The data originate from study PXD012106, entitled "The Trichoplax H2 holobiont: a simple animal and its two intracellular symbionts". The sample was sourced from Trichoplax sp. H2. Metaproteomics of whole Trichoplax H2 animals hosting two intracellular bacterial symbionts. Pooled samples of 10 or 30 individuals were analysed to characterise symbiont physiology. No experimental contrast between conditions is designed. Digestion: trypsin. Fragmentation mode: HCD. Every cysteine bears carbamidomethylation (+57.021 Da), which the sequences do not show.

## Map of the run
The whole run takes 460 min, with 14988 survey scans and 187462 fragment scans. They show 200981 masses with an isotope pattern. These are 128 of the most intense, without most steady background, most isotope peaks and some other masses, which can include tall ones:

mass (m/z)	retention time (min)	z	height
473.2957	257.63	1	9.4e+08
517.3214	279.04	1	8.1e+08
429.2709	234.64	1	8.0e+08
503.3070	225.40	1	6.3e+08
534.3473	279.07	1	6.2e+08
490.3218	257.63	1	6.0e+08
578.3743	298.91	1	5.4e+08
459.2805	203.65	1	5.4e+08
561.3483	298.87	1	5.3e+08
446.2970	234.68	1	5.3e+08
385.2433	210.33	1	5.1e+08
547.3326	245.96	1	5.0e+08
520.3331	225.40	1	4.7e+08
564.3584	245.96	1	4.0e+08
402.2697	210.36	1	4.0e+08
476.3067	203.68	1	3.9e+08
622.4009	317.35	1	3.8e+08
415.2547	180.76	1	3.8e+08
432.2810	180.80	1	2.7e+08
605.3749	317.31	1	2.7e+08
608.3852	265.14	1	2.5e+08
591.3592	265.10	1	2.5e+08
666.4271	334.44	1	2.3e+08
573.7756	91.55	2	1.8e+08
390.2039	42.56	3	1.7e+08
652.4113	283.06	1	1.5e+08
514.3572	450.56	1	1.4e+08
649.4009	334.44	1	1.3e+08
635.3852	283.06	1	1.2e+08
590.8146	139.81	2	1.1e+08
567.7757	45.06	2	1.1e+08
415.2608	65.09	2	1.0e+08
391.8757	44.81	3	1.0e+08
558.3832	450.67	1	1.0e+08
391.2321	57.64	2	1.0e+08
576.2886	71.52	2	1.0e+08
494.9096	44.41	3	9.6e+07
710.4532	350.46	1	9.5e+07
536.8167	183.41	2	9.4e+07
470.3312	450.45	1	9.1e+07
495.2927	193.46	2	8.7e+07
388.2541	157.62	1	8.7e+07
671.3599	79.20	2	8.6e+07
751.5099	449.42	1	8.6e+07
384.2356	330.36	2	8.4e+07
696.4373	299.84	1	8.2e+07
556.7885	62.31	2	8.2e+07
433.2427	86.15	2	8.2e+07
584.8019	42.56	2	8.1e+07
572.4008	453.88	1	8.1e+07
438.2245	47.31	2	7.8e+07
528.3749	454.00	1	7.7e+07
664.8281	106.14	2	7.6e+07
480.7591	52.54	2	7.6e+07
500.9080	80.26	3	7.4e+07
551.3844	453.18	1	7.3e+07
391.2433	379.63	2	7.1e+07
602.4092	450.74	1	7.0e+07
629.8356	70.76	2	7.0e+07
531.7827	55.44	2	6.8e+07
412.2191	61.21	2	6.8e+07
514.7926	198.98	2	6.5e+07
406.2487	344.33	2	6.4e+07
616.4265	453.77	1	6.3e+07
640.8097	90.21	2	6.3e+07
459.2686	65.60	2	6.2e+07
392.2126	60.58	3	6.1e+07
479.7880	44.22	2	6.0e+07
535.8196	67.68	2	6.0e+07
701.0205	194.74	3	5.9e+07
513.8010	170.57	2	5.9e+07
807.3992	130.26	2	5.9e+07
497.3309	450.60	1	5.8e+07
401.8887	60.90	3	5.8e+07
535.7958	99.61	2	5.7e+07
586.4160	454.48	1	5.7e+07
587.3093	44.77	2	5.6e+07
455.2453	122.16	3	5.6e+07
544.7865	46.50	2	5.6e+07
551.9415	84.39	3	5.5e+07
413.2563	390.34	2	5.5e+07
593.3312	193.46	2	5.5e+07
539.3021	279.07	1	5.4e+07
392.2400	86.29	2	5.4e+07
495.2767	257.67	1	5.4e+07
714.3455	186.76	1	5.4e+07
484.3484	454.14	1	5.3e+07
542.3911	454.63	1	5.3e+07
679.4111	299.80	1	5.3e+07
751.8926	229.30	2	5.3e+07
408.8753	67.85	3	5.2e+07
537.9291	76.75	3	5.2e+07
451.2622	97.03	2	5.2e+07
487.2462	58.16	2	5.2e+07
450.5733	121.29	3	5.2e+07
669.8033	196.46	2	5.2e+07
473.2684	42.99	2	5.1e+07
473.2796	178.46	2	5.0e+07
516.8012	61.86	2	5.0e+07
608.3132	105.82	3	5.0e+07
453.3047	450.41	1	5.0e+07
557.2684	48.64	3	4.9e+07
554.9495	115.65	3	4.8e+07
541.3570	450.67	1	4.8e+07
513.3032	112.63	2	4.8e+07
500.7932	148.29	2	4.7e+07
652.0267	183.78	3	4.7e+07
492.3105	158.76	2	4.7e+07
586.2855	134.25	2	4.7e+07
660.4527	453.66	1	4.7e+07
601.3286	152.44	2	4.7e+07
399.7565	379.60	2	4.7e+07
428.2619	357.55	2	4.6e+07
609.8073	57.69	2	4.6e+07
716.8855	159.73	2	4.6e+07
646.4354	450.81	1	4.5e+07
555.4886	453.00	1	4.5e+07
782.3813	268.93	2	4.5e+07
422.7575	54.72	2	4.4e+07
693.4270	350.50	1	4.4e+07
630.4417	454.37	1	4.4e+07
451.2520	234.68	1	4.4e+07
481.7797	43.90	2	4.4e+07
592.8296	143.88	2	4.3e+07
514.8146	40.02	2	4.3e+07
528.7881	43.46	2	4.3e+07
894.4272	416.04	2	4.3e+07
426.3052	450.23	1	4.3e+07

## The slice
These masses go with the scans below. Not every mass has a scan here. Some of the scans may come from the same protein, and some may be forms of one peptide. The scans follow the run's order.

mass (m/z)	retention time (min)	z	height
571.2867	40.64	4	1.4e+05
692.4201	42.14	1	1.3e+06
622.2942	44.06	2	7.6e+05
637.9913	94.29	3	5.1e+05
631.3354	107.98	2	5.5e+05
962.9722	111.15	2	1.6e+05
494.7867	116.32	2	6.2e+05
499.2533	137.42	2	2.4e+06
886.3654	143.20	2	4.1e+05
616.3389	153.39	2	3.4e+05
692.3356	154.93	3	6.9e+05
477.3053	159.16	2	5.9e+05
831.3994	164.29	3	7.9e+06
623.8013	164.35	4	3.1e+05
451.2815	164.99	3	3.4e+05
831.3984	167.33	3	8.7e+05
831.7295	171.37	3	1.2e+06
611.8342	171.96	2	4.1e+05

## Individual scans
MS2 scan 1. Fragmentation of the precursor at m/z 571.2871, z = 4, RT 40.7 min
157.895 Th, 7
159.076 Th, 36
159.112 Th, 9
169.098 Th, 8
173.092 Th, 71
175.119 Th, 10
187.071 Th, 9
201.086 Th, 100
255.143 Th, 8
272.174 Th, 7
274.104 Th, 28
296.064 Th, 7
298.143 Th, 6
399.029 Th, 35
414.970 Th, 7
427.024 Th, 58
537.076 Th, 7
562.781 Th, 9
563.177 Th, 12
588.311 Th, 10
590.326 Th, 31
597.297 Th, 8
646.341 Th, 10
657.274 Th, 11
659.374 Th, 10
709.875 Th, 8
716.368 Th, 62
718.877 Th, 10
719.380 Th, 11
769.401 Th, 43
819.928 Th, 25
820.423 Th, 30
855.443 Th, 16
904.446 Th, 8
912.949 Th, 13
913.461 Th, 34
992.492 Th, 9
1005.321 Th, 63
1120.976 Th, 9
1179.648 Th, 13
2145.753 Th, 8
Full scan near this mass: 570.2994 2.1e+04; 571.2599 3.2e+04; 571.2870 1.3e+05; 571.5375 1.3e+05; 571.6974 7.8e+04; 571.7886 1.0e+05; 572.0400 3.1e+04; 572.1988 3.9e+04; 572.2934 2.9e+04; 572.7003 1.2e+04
Peak labels: 659.374 is y6, 1179.648 is y11, 590.326 is y11^2, 718.877 is y13^2 +EQ, 769.401 is y14^2 +T, 819.928 is y15^2 +T, 855.443 is y16^2 +A, 912.949 is y17^2 +D, 201.086 is b2 +AE, 709.875 is y13-H2O^2, 904.446 is y17-NH3^2, 173.092 is a2, 274.104 is int(SAD), 719.380 is y13^2 13C, 820.423 is y15^2 13C
Candidate: AEVSADATTEQPTHGKPETGKK, strong
From: Eukaryotic translation initiation factor 5B (TRIADDRAFT_61546, B3SBA5, Trichoplax adhaerens)

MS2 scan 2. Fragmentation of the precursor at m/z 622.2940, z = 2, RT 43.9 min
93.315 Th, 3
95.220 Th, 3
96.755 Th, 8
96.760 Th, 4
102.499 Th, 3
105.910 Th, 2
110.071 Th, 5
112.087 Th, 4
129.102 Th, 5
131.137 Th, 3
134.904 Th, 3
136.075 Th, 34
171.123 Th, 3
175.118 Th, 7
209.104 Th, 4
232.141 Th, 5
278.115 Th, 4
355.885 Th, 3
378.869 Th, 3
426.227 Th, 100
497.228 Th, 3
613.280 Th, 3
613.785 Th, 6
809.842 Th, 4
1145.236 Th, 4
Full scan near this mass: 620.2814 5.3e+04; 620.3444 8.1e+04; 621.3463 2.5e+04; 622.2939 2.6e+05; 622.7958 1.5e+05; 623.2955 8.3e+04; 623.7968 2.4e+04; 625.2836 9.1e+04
Peak labels: no assignments
Candidate: no confident match

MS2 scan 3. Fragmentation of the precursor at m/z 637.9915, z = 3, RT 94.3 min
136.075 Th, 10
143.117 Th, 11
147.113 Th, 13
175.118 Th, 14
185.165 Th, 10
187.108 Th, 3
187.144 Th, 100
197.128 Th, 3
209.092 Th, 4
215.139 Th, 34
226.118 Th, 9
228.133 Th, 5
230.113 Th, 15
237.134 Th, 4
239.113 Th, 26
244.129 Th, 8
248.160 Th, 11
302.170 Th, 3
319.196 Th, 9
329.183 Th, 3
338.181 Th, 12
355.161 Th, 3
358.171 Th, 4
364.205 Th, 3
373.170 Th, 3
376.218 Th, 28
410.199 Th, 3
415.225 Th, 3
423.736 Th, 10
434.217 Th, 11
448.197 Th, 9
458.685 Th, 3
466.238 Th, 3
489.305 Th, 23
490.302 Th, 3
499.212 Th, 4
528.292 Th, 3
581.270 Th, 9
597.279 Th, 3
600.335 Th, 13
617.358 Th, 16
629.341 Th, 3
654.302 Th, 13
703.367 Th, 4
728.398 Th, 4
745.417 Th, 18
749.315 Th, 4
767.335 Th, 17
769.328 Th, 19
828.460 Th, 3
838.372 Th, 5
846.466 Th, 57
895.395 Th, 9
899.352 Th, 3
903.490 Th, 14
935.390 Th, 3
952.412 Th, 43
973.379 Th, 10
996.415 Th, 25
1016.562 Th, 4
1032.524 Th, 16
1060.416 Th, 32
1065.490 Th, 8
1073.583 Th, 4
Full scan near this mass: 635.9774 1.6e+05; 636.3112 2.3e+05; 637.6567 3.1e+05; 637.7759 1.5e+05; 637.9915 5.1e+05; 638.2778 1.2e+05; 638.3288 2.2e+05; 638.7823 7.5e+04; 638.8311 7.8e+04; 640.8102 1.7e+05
Peak labels: 147.113 is y1 +K, 248.160 is y2 +T, 319.196 is y3 +A, 376.218 is y4 +G, 489.305 is y5 +I, 617.358 is y6 +Q, 745.417 is y7 +Q, 846.466 is y8 +T, 423.736 is y8^2, 1016.562 is y10 +GI, 1073.583 is y11 +G, 239.113 is b2 +TH, 338.181 is b3 +V, 466.238 is b4 +Q, 581.270 is b5 +D, 767.335 is b7 +GE, 838.372 is b8 +A, 895.395 is b9 +G, 448.197 is b9^2, 952.412 is b10 +G, 1065.490 is b11 +I, 302.170 is y3-NH3, 600.335 is y6-NH3, 728.398 is y7-NH3, 364.205 is y7-H2O^2, 828.460 is y8-H2O, 415.225 is y8-NH3^2, 528.292 is y11-H2O^2, 749.315 is b7-H2O, 935.390 is b10-NH3, 187.144 is int(IT-CO), 197.128 is int(IT-H2O), 215.139 is int(IT), 228.133 is int(VQ), 230.113 is int(TQ), 237.134 is int(HV), 329.183 is int(GGIT), 358.171 is int(TQQ)
Candidate: THVQDGEAGGITQQIGATK at M+1, very strong
From: Eukaryotic translation initiation factor 5B (TRIADDRAFT_61546, B3SBA5, Trichoplax adhaerens)

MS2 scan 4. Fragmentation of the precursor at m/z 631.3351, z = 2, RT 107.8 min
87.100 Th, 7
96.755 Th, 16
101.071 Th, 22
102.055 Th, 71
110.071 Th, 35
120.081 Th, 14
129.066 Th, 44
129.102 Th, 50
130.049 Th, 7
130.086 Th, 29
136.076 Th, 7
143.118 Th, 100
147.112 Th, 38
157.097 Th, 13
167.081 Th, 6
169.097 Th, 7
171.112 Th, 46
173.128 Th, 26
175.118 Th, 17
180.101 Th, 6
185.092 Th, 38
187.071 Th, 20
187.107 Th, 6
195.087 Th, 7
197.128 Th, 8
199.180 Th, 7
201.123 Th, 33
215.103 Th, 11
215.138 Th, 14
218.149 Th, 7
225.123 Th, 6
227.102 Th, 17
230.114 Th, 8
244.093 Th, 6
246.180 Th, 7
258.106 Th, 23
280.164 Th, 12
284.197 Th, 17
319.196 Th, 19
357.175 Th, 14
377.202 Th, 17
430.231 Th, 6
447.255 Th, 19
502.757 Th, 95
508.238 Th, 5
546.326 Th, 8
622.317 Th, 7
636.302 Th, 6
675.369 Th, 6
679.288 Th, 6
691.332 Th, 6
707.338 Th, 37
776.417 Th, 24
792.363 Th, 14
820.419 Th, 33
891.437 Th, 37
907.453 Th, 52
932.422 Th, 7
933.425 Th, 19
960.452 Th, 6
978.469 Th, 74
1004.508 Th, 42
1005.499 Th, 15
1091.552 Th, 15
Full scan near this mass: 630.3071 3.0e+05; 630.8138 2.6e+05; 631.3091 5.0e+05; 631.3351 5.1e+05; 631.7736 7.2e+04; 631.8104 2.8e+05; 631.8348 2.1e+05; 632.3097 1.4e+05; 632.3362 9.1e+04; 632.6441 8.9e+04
Peak labels: 147.112 is y1 +K, 218.149 is y2 +A, 319.196 is y3 +T, 447.255 is y4 +Q, 546.326 is y5 +V, 675.369 is y6 +E, 776.417 is y7 +T, 891.437 is y8 +D, 978.469 is y9 +S, 1091.552 is y10 +I, 171.112 is b2 +GI, 284.197 is b3 +I, 129.102 is y1-H2O, 130.086 is y1-NH3, 201.123 is y2-NH3, 430.231 is y4-NH3, 960.452 is y9-H2O, 143.118 is a2, 357.175 is int(EVQ), 101.071 is Q immonium, 102.055 is E immonium
Candidate: GIISDTEVQTAK, very strong
From: PGAP2-interacting protein (TRIADDRAFT_59992, B3S704, Trichoplax adhaerens)
Apparently also in the isolation window: AGEPSIAQMTEK (2+), giving 129.066 is b2, 258.106 is b3, 377.202 is y3, 636.302 is y5, 707.338 is y6, 820.419 is y7, 907.453 is y8, 1004.508 is y9

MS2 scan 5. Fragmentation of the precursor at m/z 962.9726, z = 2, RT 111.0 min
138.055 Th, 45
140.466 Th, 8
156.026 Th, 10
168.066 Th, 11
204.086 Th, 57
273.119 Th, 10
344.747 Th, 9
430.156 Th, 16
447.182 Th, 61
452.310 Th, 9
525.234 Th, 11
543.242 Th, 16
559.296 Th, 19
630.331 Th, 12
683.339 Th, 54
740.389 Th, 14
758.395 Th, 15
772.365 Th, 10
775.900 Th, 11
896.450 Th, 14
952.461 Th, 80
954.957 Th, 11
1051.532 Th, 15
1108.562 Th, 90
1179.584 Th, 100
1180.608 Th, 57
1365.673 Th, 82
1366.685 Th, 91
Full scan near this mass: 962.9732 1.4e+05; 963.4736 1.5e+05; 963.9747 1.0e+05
Peak labels: 559.296 is y7, 630.331 is y8 +A, 758.395 is y9 +Q, 952.461 is y11 +GH, 1051.532 is y12 +V, 1108.562 is y13 +G, 1179.584 is y14 +A, 1365.673 is y15 +W, 683.339 is y15^2, 447.182 is b5, 430.156 is b5-NH3, 543.242 is b6-NH3, 273.119 is int(SNA), 1366.685 is y15 13C
Candidate: SSSNAIWAGVGHQAAAGGGAR, strong
From: Temptin Cys/Cys disulfide domain-containing protein (TRIADDRAFT_38448, B3SBA7, Trichoplax adhaerens)

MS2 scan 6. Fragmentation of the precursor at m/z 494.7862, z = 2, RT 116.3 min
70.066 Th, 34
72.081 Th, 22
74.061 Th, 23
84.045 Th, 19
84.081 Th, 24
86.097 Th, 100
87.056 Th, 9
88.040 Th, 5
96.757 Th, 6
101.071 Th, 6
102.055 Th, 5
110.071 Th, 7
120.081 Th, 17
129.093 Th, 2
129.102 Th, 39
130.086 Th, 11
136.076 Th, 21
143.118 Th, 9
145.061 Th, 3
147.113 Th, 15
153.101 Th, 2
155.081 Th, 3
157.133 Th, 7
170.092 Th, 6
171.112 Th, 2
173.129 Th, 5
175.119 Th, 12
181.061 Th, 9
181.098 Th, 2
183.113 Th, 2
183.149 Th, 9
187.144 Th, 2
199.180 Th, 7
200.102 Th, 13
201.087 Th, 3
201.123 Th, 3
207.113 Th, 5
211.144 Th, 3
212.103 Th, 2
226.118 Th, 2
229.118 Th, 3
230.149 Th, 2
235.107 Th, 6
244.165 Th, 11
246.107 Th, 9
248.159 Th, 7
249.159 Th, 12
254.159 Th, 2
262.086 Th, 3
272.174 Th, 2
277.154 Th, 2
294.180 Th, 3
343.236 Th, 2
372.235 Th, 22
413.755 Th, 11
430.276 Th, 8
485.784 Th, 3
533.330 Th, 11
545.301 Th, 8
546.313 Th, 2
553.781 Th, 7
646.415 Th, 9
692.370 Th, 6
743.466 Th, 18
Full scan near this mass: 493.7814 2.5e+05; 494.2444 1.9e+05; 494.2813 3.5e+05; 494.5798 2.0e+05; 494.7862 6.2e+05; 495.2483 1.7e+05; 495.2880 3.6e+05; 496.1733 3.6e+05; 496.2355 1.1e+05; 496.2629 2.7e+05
Peak labels: 147.113 is y1 +K, 248.159 is y2 +T, 533.330 is y5 +TAL, 646.415 is y6 +L, 743.466 is y7 +P, 372.235 is y7^2, 145.061 is b2 +SG, 246.107 is b3 +T, 129.102 is y1-H2O, 130.086 is y1-NH3, 230.149 is y2-H2O, 343.236 is y3-H2O, 413.755 is y8-H2O^2, 485.784 is prec-H2O^2, 70.066 is P immonium, 74.061 is T immonium, 84.081 is K-NH3 immonium, 86.097 is L/I immonium
Candidate: SGTPLTALTK, very strong
From: Eukaryotic translation initiation factor 5B (TRIADDRAFT_61546, B3SBA5, Trichoplax adhaerens)

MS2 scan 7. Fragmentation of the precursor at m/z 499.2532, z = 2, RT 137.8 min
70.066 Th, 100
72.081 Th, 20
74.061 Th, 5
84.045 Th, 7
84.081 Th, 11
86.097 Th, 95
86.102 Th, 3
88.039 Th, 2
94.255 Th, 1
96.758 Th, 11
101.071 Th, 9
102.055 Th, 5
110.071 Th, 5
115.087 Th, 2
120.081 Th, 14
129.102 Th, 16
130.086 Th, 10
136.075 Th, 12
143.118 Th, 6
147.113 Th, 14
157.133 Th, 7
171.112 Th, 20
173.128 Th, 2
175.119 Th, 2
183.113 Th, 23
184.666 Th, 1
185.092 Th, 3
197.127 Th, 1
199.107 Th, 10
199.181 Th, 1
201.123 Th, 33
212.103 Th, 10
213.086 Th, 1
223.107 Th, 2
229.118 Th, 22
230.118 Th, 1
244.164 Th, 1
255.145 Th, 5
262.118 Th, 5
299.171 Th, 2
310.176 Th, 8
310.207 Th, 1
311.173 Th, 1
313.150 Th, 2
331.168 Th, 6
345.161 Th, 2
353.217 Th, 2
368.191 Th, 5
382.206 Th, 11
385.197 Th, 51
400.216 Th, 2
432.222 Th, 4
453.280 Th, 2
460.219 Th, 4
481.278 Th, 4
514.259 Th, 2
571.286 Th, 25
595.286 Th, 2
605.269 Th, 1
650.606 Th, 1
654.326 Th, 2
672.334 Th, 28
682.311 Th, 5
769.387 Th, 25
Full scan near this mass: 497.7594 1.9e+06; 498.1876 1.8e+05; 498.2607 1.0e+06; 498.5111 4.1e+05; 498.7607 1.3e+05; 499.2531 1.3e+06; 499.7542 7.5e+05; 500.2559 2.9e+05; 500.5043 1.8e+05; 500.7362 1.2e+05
Peak labels: 147.113 is y1 +K, 310.176 is y2 +Y, 571.286 is y5 +GGF, 672.334 is y6 +T, 769.387 is y7 +P, 385.197 is y7^2, 229.118 is b2 +LD, 129.102 is y1-H2O, 130.086 is y1-NH3, 654.326 is y6-H2O, 201.123 is a2, 171.112 is int(PT-CO), 185.092 is int(DP-CO), 199.107 is int(PT), 213.086 is int(DP), 262.118 is int(GGF), 313.150 is int(PTGG), 460.219 is int(PTGGF), 70.066 is P immonium, 74.061 is T immonium, 84.081 is K-NH3 immonium, 86.097 is L/I immonium, 88.039 is D immonium, 120.081 is F immonium, 136.075 is Y immonium
Candidate: LDPTGGFYK, very strong
From: 2,4-dienoyl-CoA reductase (TRIADDRAFT_63390, B3S7E9, Trichoplax adhaerens)

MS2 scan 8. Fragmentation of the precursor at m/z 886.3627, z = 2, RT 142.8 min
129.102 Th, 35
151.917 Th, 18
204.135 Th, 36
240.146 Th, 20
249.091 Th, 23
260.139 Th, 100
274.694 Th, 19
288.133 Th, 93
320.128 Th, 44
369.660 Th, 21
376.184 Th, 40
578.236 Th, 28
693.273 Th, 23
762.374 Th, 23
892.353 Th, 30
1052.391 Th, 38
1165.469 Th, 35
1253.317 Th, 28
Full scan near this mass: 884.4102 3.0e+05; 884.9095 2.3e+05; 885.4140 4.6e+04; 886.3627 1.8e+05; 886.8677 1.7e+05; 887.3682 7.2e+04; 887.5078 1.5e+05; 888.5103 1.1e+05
Peak labels: 204.135 is y2 +GK, 376.184 is y4 +GD, 578.236 is y6 +SD, 693.273 is y7 +D, 892.353 is y9 +QA, 1052.391 is y10 +C, 1165.469 is y11 +L, 288.133 is b2 +TW, 129.102 is y1-H2O, 260.139 is a2, 249.091 is int(TM[+15.9949]), 320.128 is int(TM[+15.9949]A)
Candidate: TWTM[+15.9949]ALCQADSDGDGK, very strong
From: Temptin Cys/Cys disulfide domain-containing protein (TRIADDRAFT_38448, B3SBA7, Trichoplax adhaerens)

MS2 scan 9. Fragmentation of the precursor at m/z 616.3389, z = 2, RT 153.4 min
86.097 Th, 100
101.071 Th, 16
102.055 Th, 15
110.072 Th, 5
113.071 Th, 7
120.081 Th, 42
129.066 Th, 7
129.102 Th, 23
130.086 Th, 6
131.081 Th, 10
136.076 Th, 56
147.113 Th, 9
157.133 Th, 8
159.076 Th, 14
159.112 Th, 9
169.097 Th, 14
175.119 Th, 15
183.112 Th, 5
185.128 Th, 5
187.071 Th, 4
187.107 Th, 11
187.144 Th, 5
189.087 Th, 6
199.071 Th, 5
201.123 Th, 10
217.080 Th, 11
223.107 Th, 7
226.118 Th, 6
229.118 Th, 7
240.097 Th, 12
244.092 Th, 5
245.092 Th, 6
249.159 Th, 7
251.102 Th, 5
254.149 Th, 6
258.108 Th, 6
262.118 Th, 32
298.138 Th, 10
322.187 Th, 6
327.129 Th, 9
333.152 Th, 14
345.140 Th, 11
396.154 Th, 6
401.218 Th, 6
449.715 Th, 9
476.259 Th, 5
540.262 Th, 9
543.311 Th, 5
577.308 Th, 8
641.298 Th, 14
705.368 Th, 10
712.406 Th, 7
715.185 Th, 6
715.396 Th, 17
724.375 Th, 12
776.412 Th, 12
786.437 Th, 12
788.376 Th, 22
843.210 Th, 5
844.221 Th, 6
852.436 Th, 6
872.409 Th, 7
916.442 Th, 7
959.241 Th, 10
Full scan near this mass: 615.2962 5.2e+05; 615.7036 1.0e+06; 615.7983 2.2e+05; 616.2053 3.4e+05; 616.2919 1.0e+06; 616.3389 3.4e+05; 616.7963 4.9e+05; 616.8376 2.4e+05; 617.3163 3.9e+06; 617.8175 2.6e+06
Peak labels: 147.113 is y1 +K, 715.396 is y7, 786.437 is y8 +A, 262.118 is b2 +FN, 333.152 is b3 +A, 129.102 is y1-H2O, 130.086 is y1-NH3, 543.311 is y5-H2O, 245.092 is b2-NH3, 724.375 is b8-H2O, 226.118 is int(APG), 86.097 is L/I immonium, 102.055 is E immonium, 120.081 is F immonium
Candidate: FNAIAPGAIETK, strong
From: 2,4-dienoyl-CoA reductase (TRIADDRAFT_63390, B3S7E9, Trichoplax adhaerens)

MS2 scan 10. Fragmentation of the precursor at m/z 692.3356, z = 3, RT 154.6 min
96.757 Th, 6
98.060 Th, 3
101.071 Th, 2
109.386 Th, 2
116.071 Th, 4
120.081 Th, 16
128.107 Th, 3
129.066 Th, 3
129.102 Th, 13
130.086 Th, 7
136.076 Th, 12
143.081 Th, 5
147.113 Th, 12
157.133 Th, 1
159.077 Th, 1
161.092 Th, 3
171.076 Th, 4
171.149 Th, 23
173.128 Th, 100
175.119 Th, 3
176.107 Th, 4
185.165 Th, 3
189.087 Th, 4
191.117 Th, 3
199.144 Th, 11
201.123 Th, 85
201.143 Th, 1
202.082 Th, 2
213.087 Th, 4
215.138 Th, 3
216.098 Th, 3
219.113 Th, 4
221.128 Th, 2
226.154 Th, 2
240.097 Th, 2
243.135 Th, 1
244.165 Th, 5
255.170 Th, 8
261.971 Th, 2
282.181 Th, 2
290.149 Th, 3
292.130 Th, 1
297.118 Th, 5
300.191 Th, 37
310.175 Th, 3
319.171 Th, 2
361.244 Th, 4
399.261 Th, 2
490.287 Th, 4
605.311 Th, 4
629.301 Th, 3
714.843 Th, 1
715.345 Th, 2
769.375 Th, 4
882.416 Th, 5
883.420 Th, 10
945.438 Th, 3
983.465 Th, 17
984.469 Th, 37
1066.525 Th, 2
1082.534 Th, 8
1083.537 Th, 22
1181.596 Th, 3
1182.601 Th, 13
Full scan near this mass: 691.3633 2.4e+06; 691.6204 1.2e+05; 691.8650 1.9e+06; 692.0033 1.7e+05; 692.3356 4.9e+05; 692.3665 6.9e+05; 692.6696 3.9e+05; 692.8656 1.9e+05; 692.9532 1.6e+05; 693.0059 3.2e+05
Peak labels: 147.113 is y1 +K, 244.165 is y2 +P, 945.438 is y8, 714.843 is y13^2, 129.102 is y1-H2O, 130.086 is y1-NH3, 226.154 is y2-H2O, 240.097 is b2-NH3, 297.118 is b3-NH3, 629.301 is b6-H2O, 101.071 is a1, 120.081 is F immonium, 715.345 is y13^2 13C
Candidate: QQGFSVPDTGLEADEEKPK, weak
From: Eukaryotic translation initiation factor 5B (TRIADDRAFT_61546, B3SBA5, Trichoplax adhaerens), if the peptide is right
Apparently also in the isolation window: SIVVTNYDETIK (2+), giving 201.123 is b2, 300.191 is b3, 361.244 is y3, 399.261 is b4, 490.287 is y4, 605.311 is y5, 882.416 is y7, 983.465 is y8, 1082.534 is y9

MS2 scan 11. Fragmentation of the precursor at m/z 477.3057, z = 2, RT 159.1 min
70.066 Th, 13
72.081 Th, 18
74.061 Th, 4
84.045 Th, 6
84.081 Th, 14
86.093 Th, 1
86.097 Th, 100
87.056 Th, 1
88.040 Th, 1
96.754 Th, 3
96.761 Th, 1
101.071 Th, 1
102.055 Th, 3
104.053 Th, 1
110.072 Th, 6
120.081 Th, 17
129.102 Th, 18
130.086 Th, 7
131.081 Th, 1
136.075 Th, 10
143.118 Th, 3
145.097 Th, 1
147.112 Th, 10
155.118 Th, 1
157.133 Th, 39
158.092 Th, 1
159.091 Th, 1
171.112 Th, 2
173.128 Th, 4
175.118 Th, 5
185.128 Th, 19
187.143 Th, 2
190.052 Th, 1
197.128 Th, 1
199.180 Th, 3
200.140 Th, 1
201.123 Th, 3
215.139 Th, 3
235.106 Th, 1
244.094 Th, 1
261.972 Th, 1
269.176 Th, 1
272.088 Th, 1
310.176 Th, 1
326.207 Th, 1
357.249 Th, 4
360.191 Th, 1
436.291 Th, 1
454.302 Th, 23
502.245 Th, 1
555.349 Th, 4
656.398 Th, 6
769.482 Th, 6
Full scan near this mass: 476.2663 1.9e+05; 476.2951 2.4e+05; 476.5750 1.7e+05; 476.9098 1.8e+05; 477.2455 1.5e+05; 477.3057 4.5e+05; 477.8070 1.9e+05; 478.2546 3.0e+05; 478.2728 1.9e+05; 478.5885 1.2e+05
Peak labels: 147.112 is y1 +K, 357.249 is y3 +PL, 454.302 is y4 +P, 555.349 is y5 +T, 656.398 is y6 +T, 769.482 is y7 +L, 185.128 is b2 +AL, 129.102 is y1-H2O, 130.086 is y1-NH3, 436.291 is y4-H2O, 269.176 is y5-H2O^2, 157.133 is a2, 187.143 is int(LT-CO), 197.128 is int(LT-H2O), 215.139 is int(LT), 70.066 is P immonium, 74.061 is T immonium, 84.081 is K-NH3 immonium, 86.097 is L/I immonium
Candidate: ALLTTPPLK, very strong
From: Eukaryotic translation initiation factor 5B (TRIADDRAFT_61546, B3SBA5, Trichoplax adhaerens)

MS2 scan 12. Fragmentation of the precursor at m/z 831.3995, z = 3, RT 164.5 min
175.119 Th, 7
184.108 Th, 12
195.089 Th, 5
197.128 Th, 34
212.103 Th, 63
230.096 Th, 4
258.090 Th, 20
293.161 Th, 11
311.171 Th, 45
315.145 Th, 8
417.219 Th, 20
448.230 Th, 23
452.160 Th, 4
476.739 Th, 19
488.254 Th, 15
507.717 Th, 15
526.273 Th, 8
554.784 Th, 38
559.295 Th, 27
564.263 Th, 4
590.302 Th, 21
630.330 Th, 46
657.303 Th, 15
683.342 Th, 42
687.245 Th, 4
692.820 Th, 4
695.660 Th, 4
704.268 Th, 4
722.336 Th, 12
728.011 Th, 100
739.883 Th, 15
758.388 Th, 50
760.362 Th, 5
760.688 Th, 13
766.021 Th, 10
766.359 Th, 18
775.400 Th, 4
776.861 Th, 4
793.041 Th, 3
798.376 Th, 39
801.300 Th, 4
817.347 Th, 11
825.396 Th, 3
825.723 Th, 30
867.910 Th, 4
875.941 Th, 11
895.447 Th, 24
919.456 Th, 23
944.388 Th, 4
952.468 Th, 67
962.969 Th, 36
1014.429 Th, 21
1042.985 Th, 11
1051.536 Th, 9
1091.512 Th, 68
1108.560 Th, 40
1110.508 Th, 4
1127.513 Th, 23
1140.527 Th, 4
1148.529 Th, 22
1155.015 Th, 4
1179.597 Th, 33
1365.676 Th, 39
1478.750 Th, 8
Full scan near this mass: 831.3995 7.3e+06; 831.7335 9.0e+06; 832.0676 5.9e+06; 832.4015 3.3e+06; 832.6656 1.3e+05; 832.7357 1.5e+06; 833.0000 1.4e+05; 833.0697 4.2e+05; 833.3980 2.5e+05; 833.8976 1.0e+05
Against scan 5, the neutral mass is about 567.25 Da heavier. Recurring here: that scan's y8, y9, y11, y12, y13, y14, y15 and y15^2. Moved by the same mass: scan 5's b5 to 1014.429 (b10 here).
Peak labels: 175.119 is y1 +R, 417.219 is y5, 488.254 is y6 +A, 559.295 is y7 +A, 630.330 is y8 +A, 758.388 is y9 +Q, 895.447 is y10 +H, 448.230 is y10^2, 952.468 is y11 +G, 476.739 is y11^2, 1051.536 is y12 +V, 526.273 is y12^2, 1108.560 is y13 +G, 554.784 is y13^2, 1179.597 is y14 +A, 590.302 is y14^2, 1365.676 is y15 +W, 683.342 is y15^2, 1478.750 is y16 +I, 739.883 is y16^2, 775.400 is y17^2 +A, 875.941 is y19^2 +SN, 919.456 is y20^2 +S, 962.969 is y21^2 +S, 1042.985 is y22^2 +C, 1091.512 is y23^2 +P, 728.011 is y23^3, 1148.529 is y24^2 +N, 766.021 is y24^3, 798.376 is y25^3 +P, 197.128 is b2 +VP, 311.171 is b3 +N, 1014.429 is b10, 1127.513 is b11 +I, 867.910 is b17^2, 293.161 is b3-H2O, 825.396 is prec-H2O^3, 825.723 is prec-NH3^3, 184.108 is int(PN-CO), 195.089 is int(GH), 212.103 is int(PN), 230.096 is int(PC-CO), 258.090 is int(PC), 315.145 is int(WAG), 766.359 is y24^3 13C
Candidate: VPNPCSSSNAIWAGVGHQAAAGGGAR, very strong
From: Temptin Cys/Cys disulfide domain-containing protein (TRIADDRAFT_38448, B3SBA7, Trichoplax adhaerens)

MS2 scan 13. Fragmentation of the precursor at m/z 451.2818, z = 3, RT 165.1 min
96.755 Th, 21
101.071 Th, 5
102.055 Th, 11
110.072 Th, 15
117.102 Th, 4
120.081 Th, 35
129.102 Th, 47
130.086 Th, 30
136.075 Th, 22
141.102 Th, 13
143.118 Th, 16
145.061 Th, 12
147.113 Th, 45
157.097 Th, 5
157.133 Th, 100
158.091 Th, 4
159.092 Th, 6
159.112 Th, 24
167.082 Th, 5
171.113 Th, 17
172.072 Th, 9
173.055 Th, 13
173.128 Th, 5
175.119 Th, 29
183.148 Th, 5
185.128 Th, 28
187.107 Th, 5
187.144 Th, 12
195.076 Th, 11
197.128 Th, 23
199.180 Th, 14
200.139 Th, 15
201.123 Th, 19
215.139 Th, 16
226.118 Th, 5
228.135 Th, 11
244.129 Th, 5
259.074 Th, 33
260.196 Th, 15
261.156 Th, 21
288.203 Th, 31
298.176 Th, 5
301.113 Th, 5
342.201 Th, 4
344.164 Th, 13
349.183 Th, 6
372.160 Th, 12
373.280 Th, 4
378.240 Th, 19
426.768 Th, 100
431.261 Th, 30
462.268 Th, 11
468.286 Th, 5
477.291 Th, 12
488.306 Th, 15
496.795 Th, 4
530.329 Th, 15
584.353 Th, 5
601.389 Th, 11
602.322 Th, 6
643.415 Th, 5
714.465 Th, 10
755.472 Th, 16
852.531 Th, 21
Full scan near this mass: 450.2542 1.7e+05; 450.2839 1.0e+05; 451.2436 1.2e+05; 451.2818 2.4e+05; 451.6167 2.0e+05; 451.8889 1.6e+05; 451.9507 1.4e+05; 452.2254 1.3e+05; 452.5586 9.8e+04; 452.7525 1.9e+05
Relative to scan 11, the neutral mass is about 398.23 Da heavier. Shared peaks include scan 11's b2. Moved by the same mass: scan 11's y3 to 755.472 (y6 here), y4 to 852.531 (y7 here).
Peak labels: 175.119 is y1 +R, 288.203 is y2 +I, 755.472 is y6, 378.240 is y6^2, 852.531 is y7 +P, 426.768 is y7^2, 477.291 is y8^2 +T, 584.353 is y10^2 +LT, 185.128 is b2 +AL, 158.091 is y1-NH3, 468.286 is y8-H2O^2, 157.133 is a2, 102.055 is E immonium
Candidate: ALLTTPPLKEIR, very strong
From: Eukaryotic translation initiation factor 5B (TRIADDRAFT_61546, B3SBA5, Trichoplax adhaerens)

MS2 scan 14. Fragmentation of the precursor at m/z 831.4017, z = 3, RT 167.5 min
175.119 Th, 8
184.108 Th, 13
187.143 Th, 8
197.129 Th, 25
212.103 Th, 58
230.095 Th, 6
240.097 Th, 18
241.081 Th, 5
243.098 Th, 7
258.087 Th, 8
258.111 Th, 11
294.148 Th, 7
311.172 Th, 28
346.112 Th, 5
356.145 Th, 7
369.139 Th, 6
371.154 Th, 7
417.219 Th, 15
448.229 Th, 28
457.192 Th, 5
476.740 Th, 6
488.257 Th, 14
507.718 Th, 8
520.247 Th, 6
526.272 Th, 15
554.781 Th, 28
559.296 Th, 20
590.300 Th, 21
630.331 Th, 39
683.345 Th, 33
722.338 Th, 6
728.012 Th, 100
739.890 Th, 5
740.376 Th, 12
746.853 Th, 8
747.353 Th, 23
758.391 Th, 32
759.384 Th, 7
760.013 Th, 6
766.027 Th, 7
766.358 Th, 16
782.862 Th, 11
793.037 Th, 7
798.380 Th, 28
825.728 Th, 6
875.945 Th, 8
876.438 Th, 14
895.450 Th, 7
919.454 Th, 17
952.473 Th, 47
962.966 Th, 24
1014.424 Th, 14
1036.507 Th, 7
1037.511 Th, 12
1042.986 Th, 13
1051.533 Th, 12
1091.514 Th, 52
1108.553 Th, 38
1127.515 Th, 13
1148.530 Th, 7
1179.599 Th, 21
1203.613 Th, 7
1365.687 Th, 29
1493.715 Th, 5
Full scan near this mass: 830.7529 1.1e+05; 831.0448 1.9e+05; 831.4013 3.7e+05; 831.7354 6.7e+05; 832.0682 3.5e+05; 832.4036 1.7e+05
Same precursor as scan 12, but 3 min later. The peaks in common include scan 12's y20^2, y21^2, y22^2, y23^2, y23^3, y24^2, y24^3 and y25^3.
Peak labels: 175.119 is y1 +R, 417.219 is y5, 488.257 is y6 +A, 559.296 is y7 +A, 630.331 is y8 +A, 758.391 is y9 +Q, 895.450 is y10 +H, 448.229 is y10^2, 952.473 is y11 +G, 476.740 is y11^2, 1051.533 is y12 +V, 526.272 is y12^2, 1108.553 is y13 +G, 554.781 is y13^2, 1179.599 is y14 +A, 590.300 is y14^2, 1365.687 is y15 +W, 683.345 is y15^2, 739.890 is y16^2 +I, 875.945 is y19^2 +SNA, 919.454 is y20^2 +S, 962.966 is y21^2 +S, 1042.986 is y22^2 +C, 1091.514 is y23^2 +P, 728.012 is y23^3, 1148.530 is y24^2 +N, 766.027 is y24^3, 798.380 is y25^3 +P, 197.129 is b2 +VP, 311.172 is b3 +N, 1014.424 is b10, 1127.515 is b11 +I, 294.148 is b3-NH3, 825.728 is prec-NH3^3, 184.108 is int(PN-CO), 212.103 is int(PN), 766.358 is y24^3 13C
Candidate: VPNPCSSSNAIWAGVGHQAAAGGGAR, very strong
From: Temptin Cys/Cys disulfide domain-containing protein (TRIADDRAFT_38448, B3SBA7, Trichoplax adhaerens)

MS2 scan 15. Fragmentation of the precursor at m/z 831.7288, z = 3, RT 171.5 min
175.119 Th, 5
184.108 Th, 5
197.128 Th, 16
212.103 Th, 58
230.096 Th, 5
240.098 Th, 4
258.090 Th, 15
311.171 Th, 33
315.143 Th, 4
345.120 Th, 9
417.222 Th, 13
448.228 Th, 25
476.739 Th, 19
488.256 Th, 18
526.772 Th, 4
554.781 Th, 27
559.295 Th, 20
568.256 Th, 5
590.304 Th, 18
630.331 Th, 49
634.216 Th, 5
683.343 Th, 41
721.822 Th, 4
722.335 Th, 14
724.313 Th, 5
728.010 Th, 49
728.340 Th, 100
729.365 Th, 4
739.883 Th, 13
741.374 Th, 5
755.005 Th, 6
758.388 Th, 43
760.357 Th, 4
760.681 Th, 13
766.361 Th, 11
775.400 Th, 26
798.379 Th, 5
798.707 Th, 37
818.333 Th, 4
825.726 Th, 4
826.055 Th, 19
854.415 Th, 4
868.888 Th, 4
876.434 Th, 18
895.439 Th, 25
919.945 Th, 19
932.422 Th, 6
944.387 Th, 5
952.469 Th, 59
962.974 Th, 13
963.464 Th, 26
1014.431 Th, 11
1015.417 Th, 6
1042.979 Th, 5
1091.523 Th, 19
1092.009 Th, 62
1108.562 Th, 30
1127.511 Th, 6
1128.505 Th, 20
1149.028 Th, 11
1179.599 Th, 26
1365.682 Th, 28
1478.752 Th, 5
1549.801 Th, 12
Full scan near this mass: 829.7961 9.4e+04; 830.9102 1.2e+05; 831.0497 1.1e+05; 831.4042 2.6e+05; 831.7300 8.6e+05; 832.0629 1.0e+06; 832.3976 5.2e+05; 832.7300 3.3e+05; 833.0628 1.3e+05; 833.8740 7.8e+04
Relative to scan 14, the neutral mass is about 0.98 Da heavier. Recurring here: that scan's y11^2, y13, y13^2, y14, y14^2, y15, y15^2 and y16^2. Moved by the same mass, divided by the ion's charge: scan 14's b10 to 1015.417, b11 to 1128.505, y19^2 to 876.434, y20^2 to 919.945, y21^2 to 963.464.
Peak labels: 175.119 is y1 +R, 417.222 is y5, 488.256 is y6 +A, 559.295 is y7 +A, 630.331 is y8 +A, 758.388 is y9 +Q, 895.439 is y10 +H, 448.228 is y10^2, 952.469 is y11 +G, 476.739 is y11^2, 1108.562 is y13 +GV, 554.781 is y13^2, 1179.599 is y14 +A, 590.304 is y14^2, 1365.682 is y15 +W, 683.343 is y15^2, 1478.752 is y16 +I, 739.883 is y16^2, 1549.801 is y17 +A, 775.400 is y17^2, 876.434 is y19^2 +SN[+0.9840], 919.945 is y20^2 +S, 963.464 is y21^2 +S, 1092.009 is y23^2 +PC, 728.340 is y23^3, 1149.028 is y24^2 +N, 798.707 is y25^3 +P, 197.128 is b2 +VP, 311.171 is b3 +N, 568.256 is b5 +PC, 944.387 is b9, 1015.417 is b10 +A, 1128.505 is b11 +I, 932.422 is b18^2, 741.374 is y9-NH3, 1091.523 is y13-NH3, 724.313 is b7-H2O, 825.726 is prec-H2O^3, 826.055 is prec-NH3^3, 184.108 is int(PN-CO), 212.103 is int(PN), 230.096 is int(PC-CO), 258.090 is int(PC), 315.143 is int(WAG), 345.120 is int(PCS), 634.216 is int(PCSSSN[+0.9840])
Candidate: VPNPCSSSN[+0.9840]AIWAGVGHQAAAGGGAR, strong
From: Temptin Cys/Cys disulfide domain-containing protein (TRIADDRAFT_38448, B3SBA7, Trichoplax adhaerens)

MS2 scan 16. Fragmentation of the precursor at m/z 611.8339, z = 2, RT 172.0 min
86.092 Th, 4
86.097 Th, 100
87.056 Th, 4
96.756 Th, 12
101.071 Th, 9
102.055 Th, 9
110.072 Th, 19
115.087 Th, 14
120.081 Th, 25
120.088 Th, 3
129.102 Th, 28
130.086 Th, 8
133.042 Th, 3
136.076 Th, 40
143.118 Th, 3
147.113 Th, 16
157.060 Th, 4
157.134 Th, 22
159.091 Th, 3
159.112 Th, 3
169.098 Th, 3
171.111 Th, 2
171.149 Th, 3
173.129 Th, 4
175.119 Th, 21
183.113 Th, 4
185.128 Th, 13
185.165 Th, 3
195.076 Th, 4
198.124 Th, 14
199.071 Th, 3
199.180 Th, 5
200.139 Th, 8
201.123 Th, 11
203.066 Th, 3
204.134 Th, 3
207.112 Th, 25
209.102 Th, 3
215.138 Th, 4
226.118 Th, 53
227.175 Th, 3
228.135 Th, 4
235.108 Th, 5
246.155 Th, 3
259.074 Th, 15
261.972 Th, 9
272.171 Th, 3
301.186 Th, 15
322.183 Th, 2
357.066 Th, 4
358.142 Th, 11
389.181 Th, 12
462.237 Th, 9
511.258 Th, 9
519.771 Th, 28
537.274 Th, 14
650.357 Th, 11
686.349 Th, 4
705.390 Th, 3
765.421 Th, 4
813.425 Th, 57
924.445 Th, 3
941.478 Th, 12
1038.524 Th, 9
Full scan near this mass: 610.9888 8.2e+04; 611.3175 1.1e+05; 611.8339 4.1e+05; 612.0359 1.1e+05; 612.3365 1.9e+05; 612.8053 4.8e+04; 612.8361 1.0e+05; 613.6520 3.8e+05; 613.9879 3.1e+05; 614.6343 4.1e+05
Peak labels: 175.119 is y1 +R, 537.274 is y4 +FNT, 650.357 is y5 +I, 813.425 is y6 +Y, 941.478 is y7 +Q, 1038.524 is y8 +P, 519.771 is y8^2, 185.128 is b2 +IA, 924.445 is y7-NH3, 462.237 is y7-H2O^2, 511.258 is y8-NH3^2, 157.134 is a2, 169.098 is int(AP), 198.124 is int(PQ-CO), 226.118 is int(PQ), 389.181 is int(PQY), 86.097 is L/I immonium, 87.056 is N immonium, 101.071 is Q immonium, 120.081 is F immonium, 136.076 is Y immonium
Candidate: IAPQYIFNTR, very strong
From: Eukaryotic translation initiation factor 5B (TRIADDRAFT_61546, B3SBA5, Trichoplax adhaerens)

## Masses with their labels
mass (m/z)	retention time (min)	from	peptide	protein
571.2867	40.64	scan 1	AEVSADATTEQPTHGKPETGKK	Eukaryotic translation initiation factor 5B (B3SBA5)
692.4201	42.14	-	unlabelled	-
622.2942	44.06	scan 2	unlabelled	-
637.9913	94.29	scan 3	THVQDGEAGGITQQIGATK at M+1	Eukaryotic translation initiation factor 5B (B3SBA5)
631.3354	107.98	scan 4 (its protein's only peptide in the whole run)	GIISDTEVQTAK	PGAP2-interacting protein (B3S704) (rests on one peptide)
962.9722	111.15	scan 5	SSSNAIWAGVGHQAAAGGGAR	Temptin Cys/Cys disulfide domain-containing protein (B3SBA7)
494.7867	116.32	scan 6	SGTPLTALTK	Eukaryotic translation initiation factor 5B (B3SBA5)
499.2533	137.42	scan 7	LDPTGGFYK	2,4-dienoyl-CoA reductase (B3S7E9)
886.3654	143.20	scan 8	TWTM[+15.9949]ALCQADSDGDGK	Temptin Cys/Cys disulfide domain-containing protein (B3SBA7)
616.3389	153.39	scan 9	FNAIAPGAIETK	2,4-dienoyl-CoA reductase (B3S7E9)
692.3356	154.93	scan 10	QQGFSVPDTGLEADEEKPK (uncertain)	Eukaryotic translation initiation factor 5B (B3SBA5), if the peptide is right
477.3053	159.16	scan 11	ALLTTPPLK	Eukaryotic translation initiation factor 5B (B3SBA5)
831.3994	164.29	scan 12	VPNPCSSSNAIWAGVGHQAAAGGGAR	Temptin Cys/Cys disulfide domain-containing protein (B3SBA7)
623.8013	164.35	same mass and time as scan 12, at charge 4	VPNPCSSSNAIWAGVGHQAAAGGGAR	Temptin Cys/Cys disulfide domain-containing protein (B3SBA7)
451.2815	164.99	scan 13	ALLTTPPLKEIR	Eukaryotic translation initiation factor 5B (B3SBA5)
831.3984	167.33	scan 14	VPNPCSSSNAIWAGVGHQAAAGGGAR	Temptin Cys/Cys disulfide domain-containing protein (B3SBA7)
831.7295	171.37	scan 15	VPNPCSSSN[+0.9840]AIWAGVGHQAAAGGGAR	Temptin Cys/Cys disulfide domain-containing protein (B3SBA7)
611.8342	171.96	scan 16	IAPQYIFNTR	Eukaryotic translation initiation factor 5B (B3SBA5)

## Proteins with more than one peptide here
- Scans 1, 3, 6, 11, 13 and 16: 6 peptides of Eukaryotic translation initiation factor 5B (TRIADDRAFT_61546, B3SBA5, Trichoplax adhaerens). These scans cover residues 278-299, 632-650, 890-901, 1083-1092 and 1108-1117 of its 1207 residues. Scan 10 may belong here too.
- Scans 5, 8, 12, 14 and 15: 3 peptides of Temptin Cys/Cys disulfide domain-containing protein (TRIADDRAFT_38448, B3SBA7, Trichoplax adhaerens). These scans cover residues 36-61 and 74-89 of its 171 residues.
- Scans 7 and 9: 2 peptides of 2,4-dienoyl-CoA reductase (TRIADDRAFT_63390, B3S7E9, Trichoplax adhaerens). These scans cover residues 180-191 and 197-205 of its 280 residues.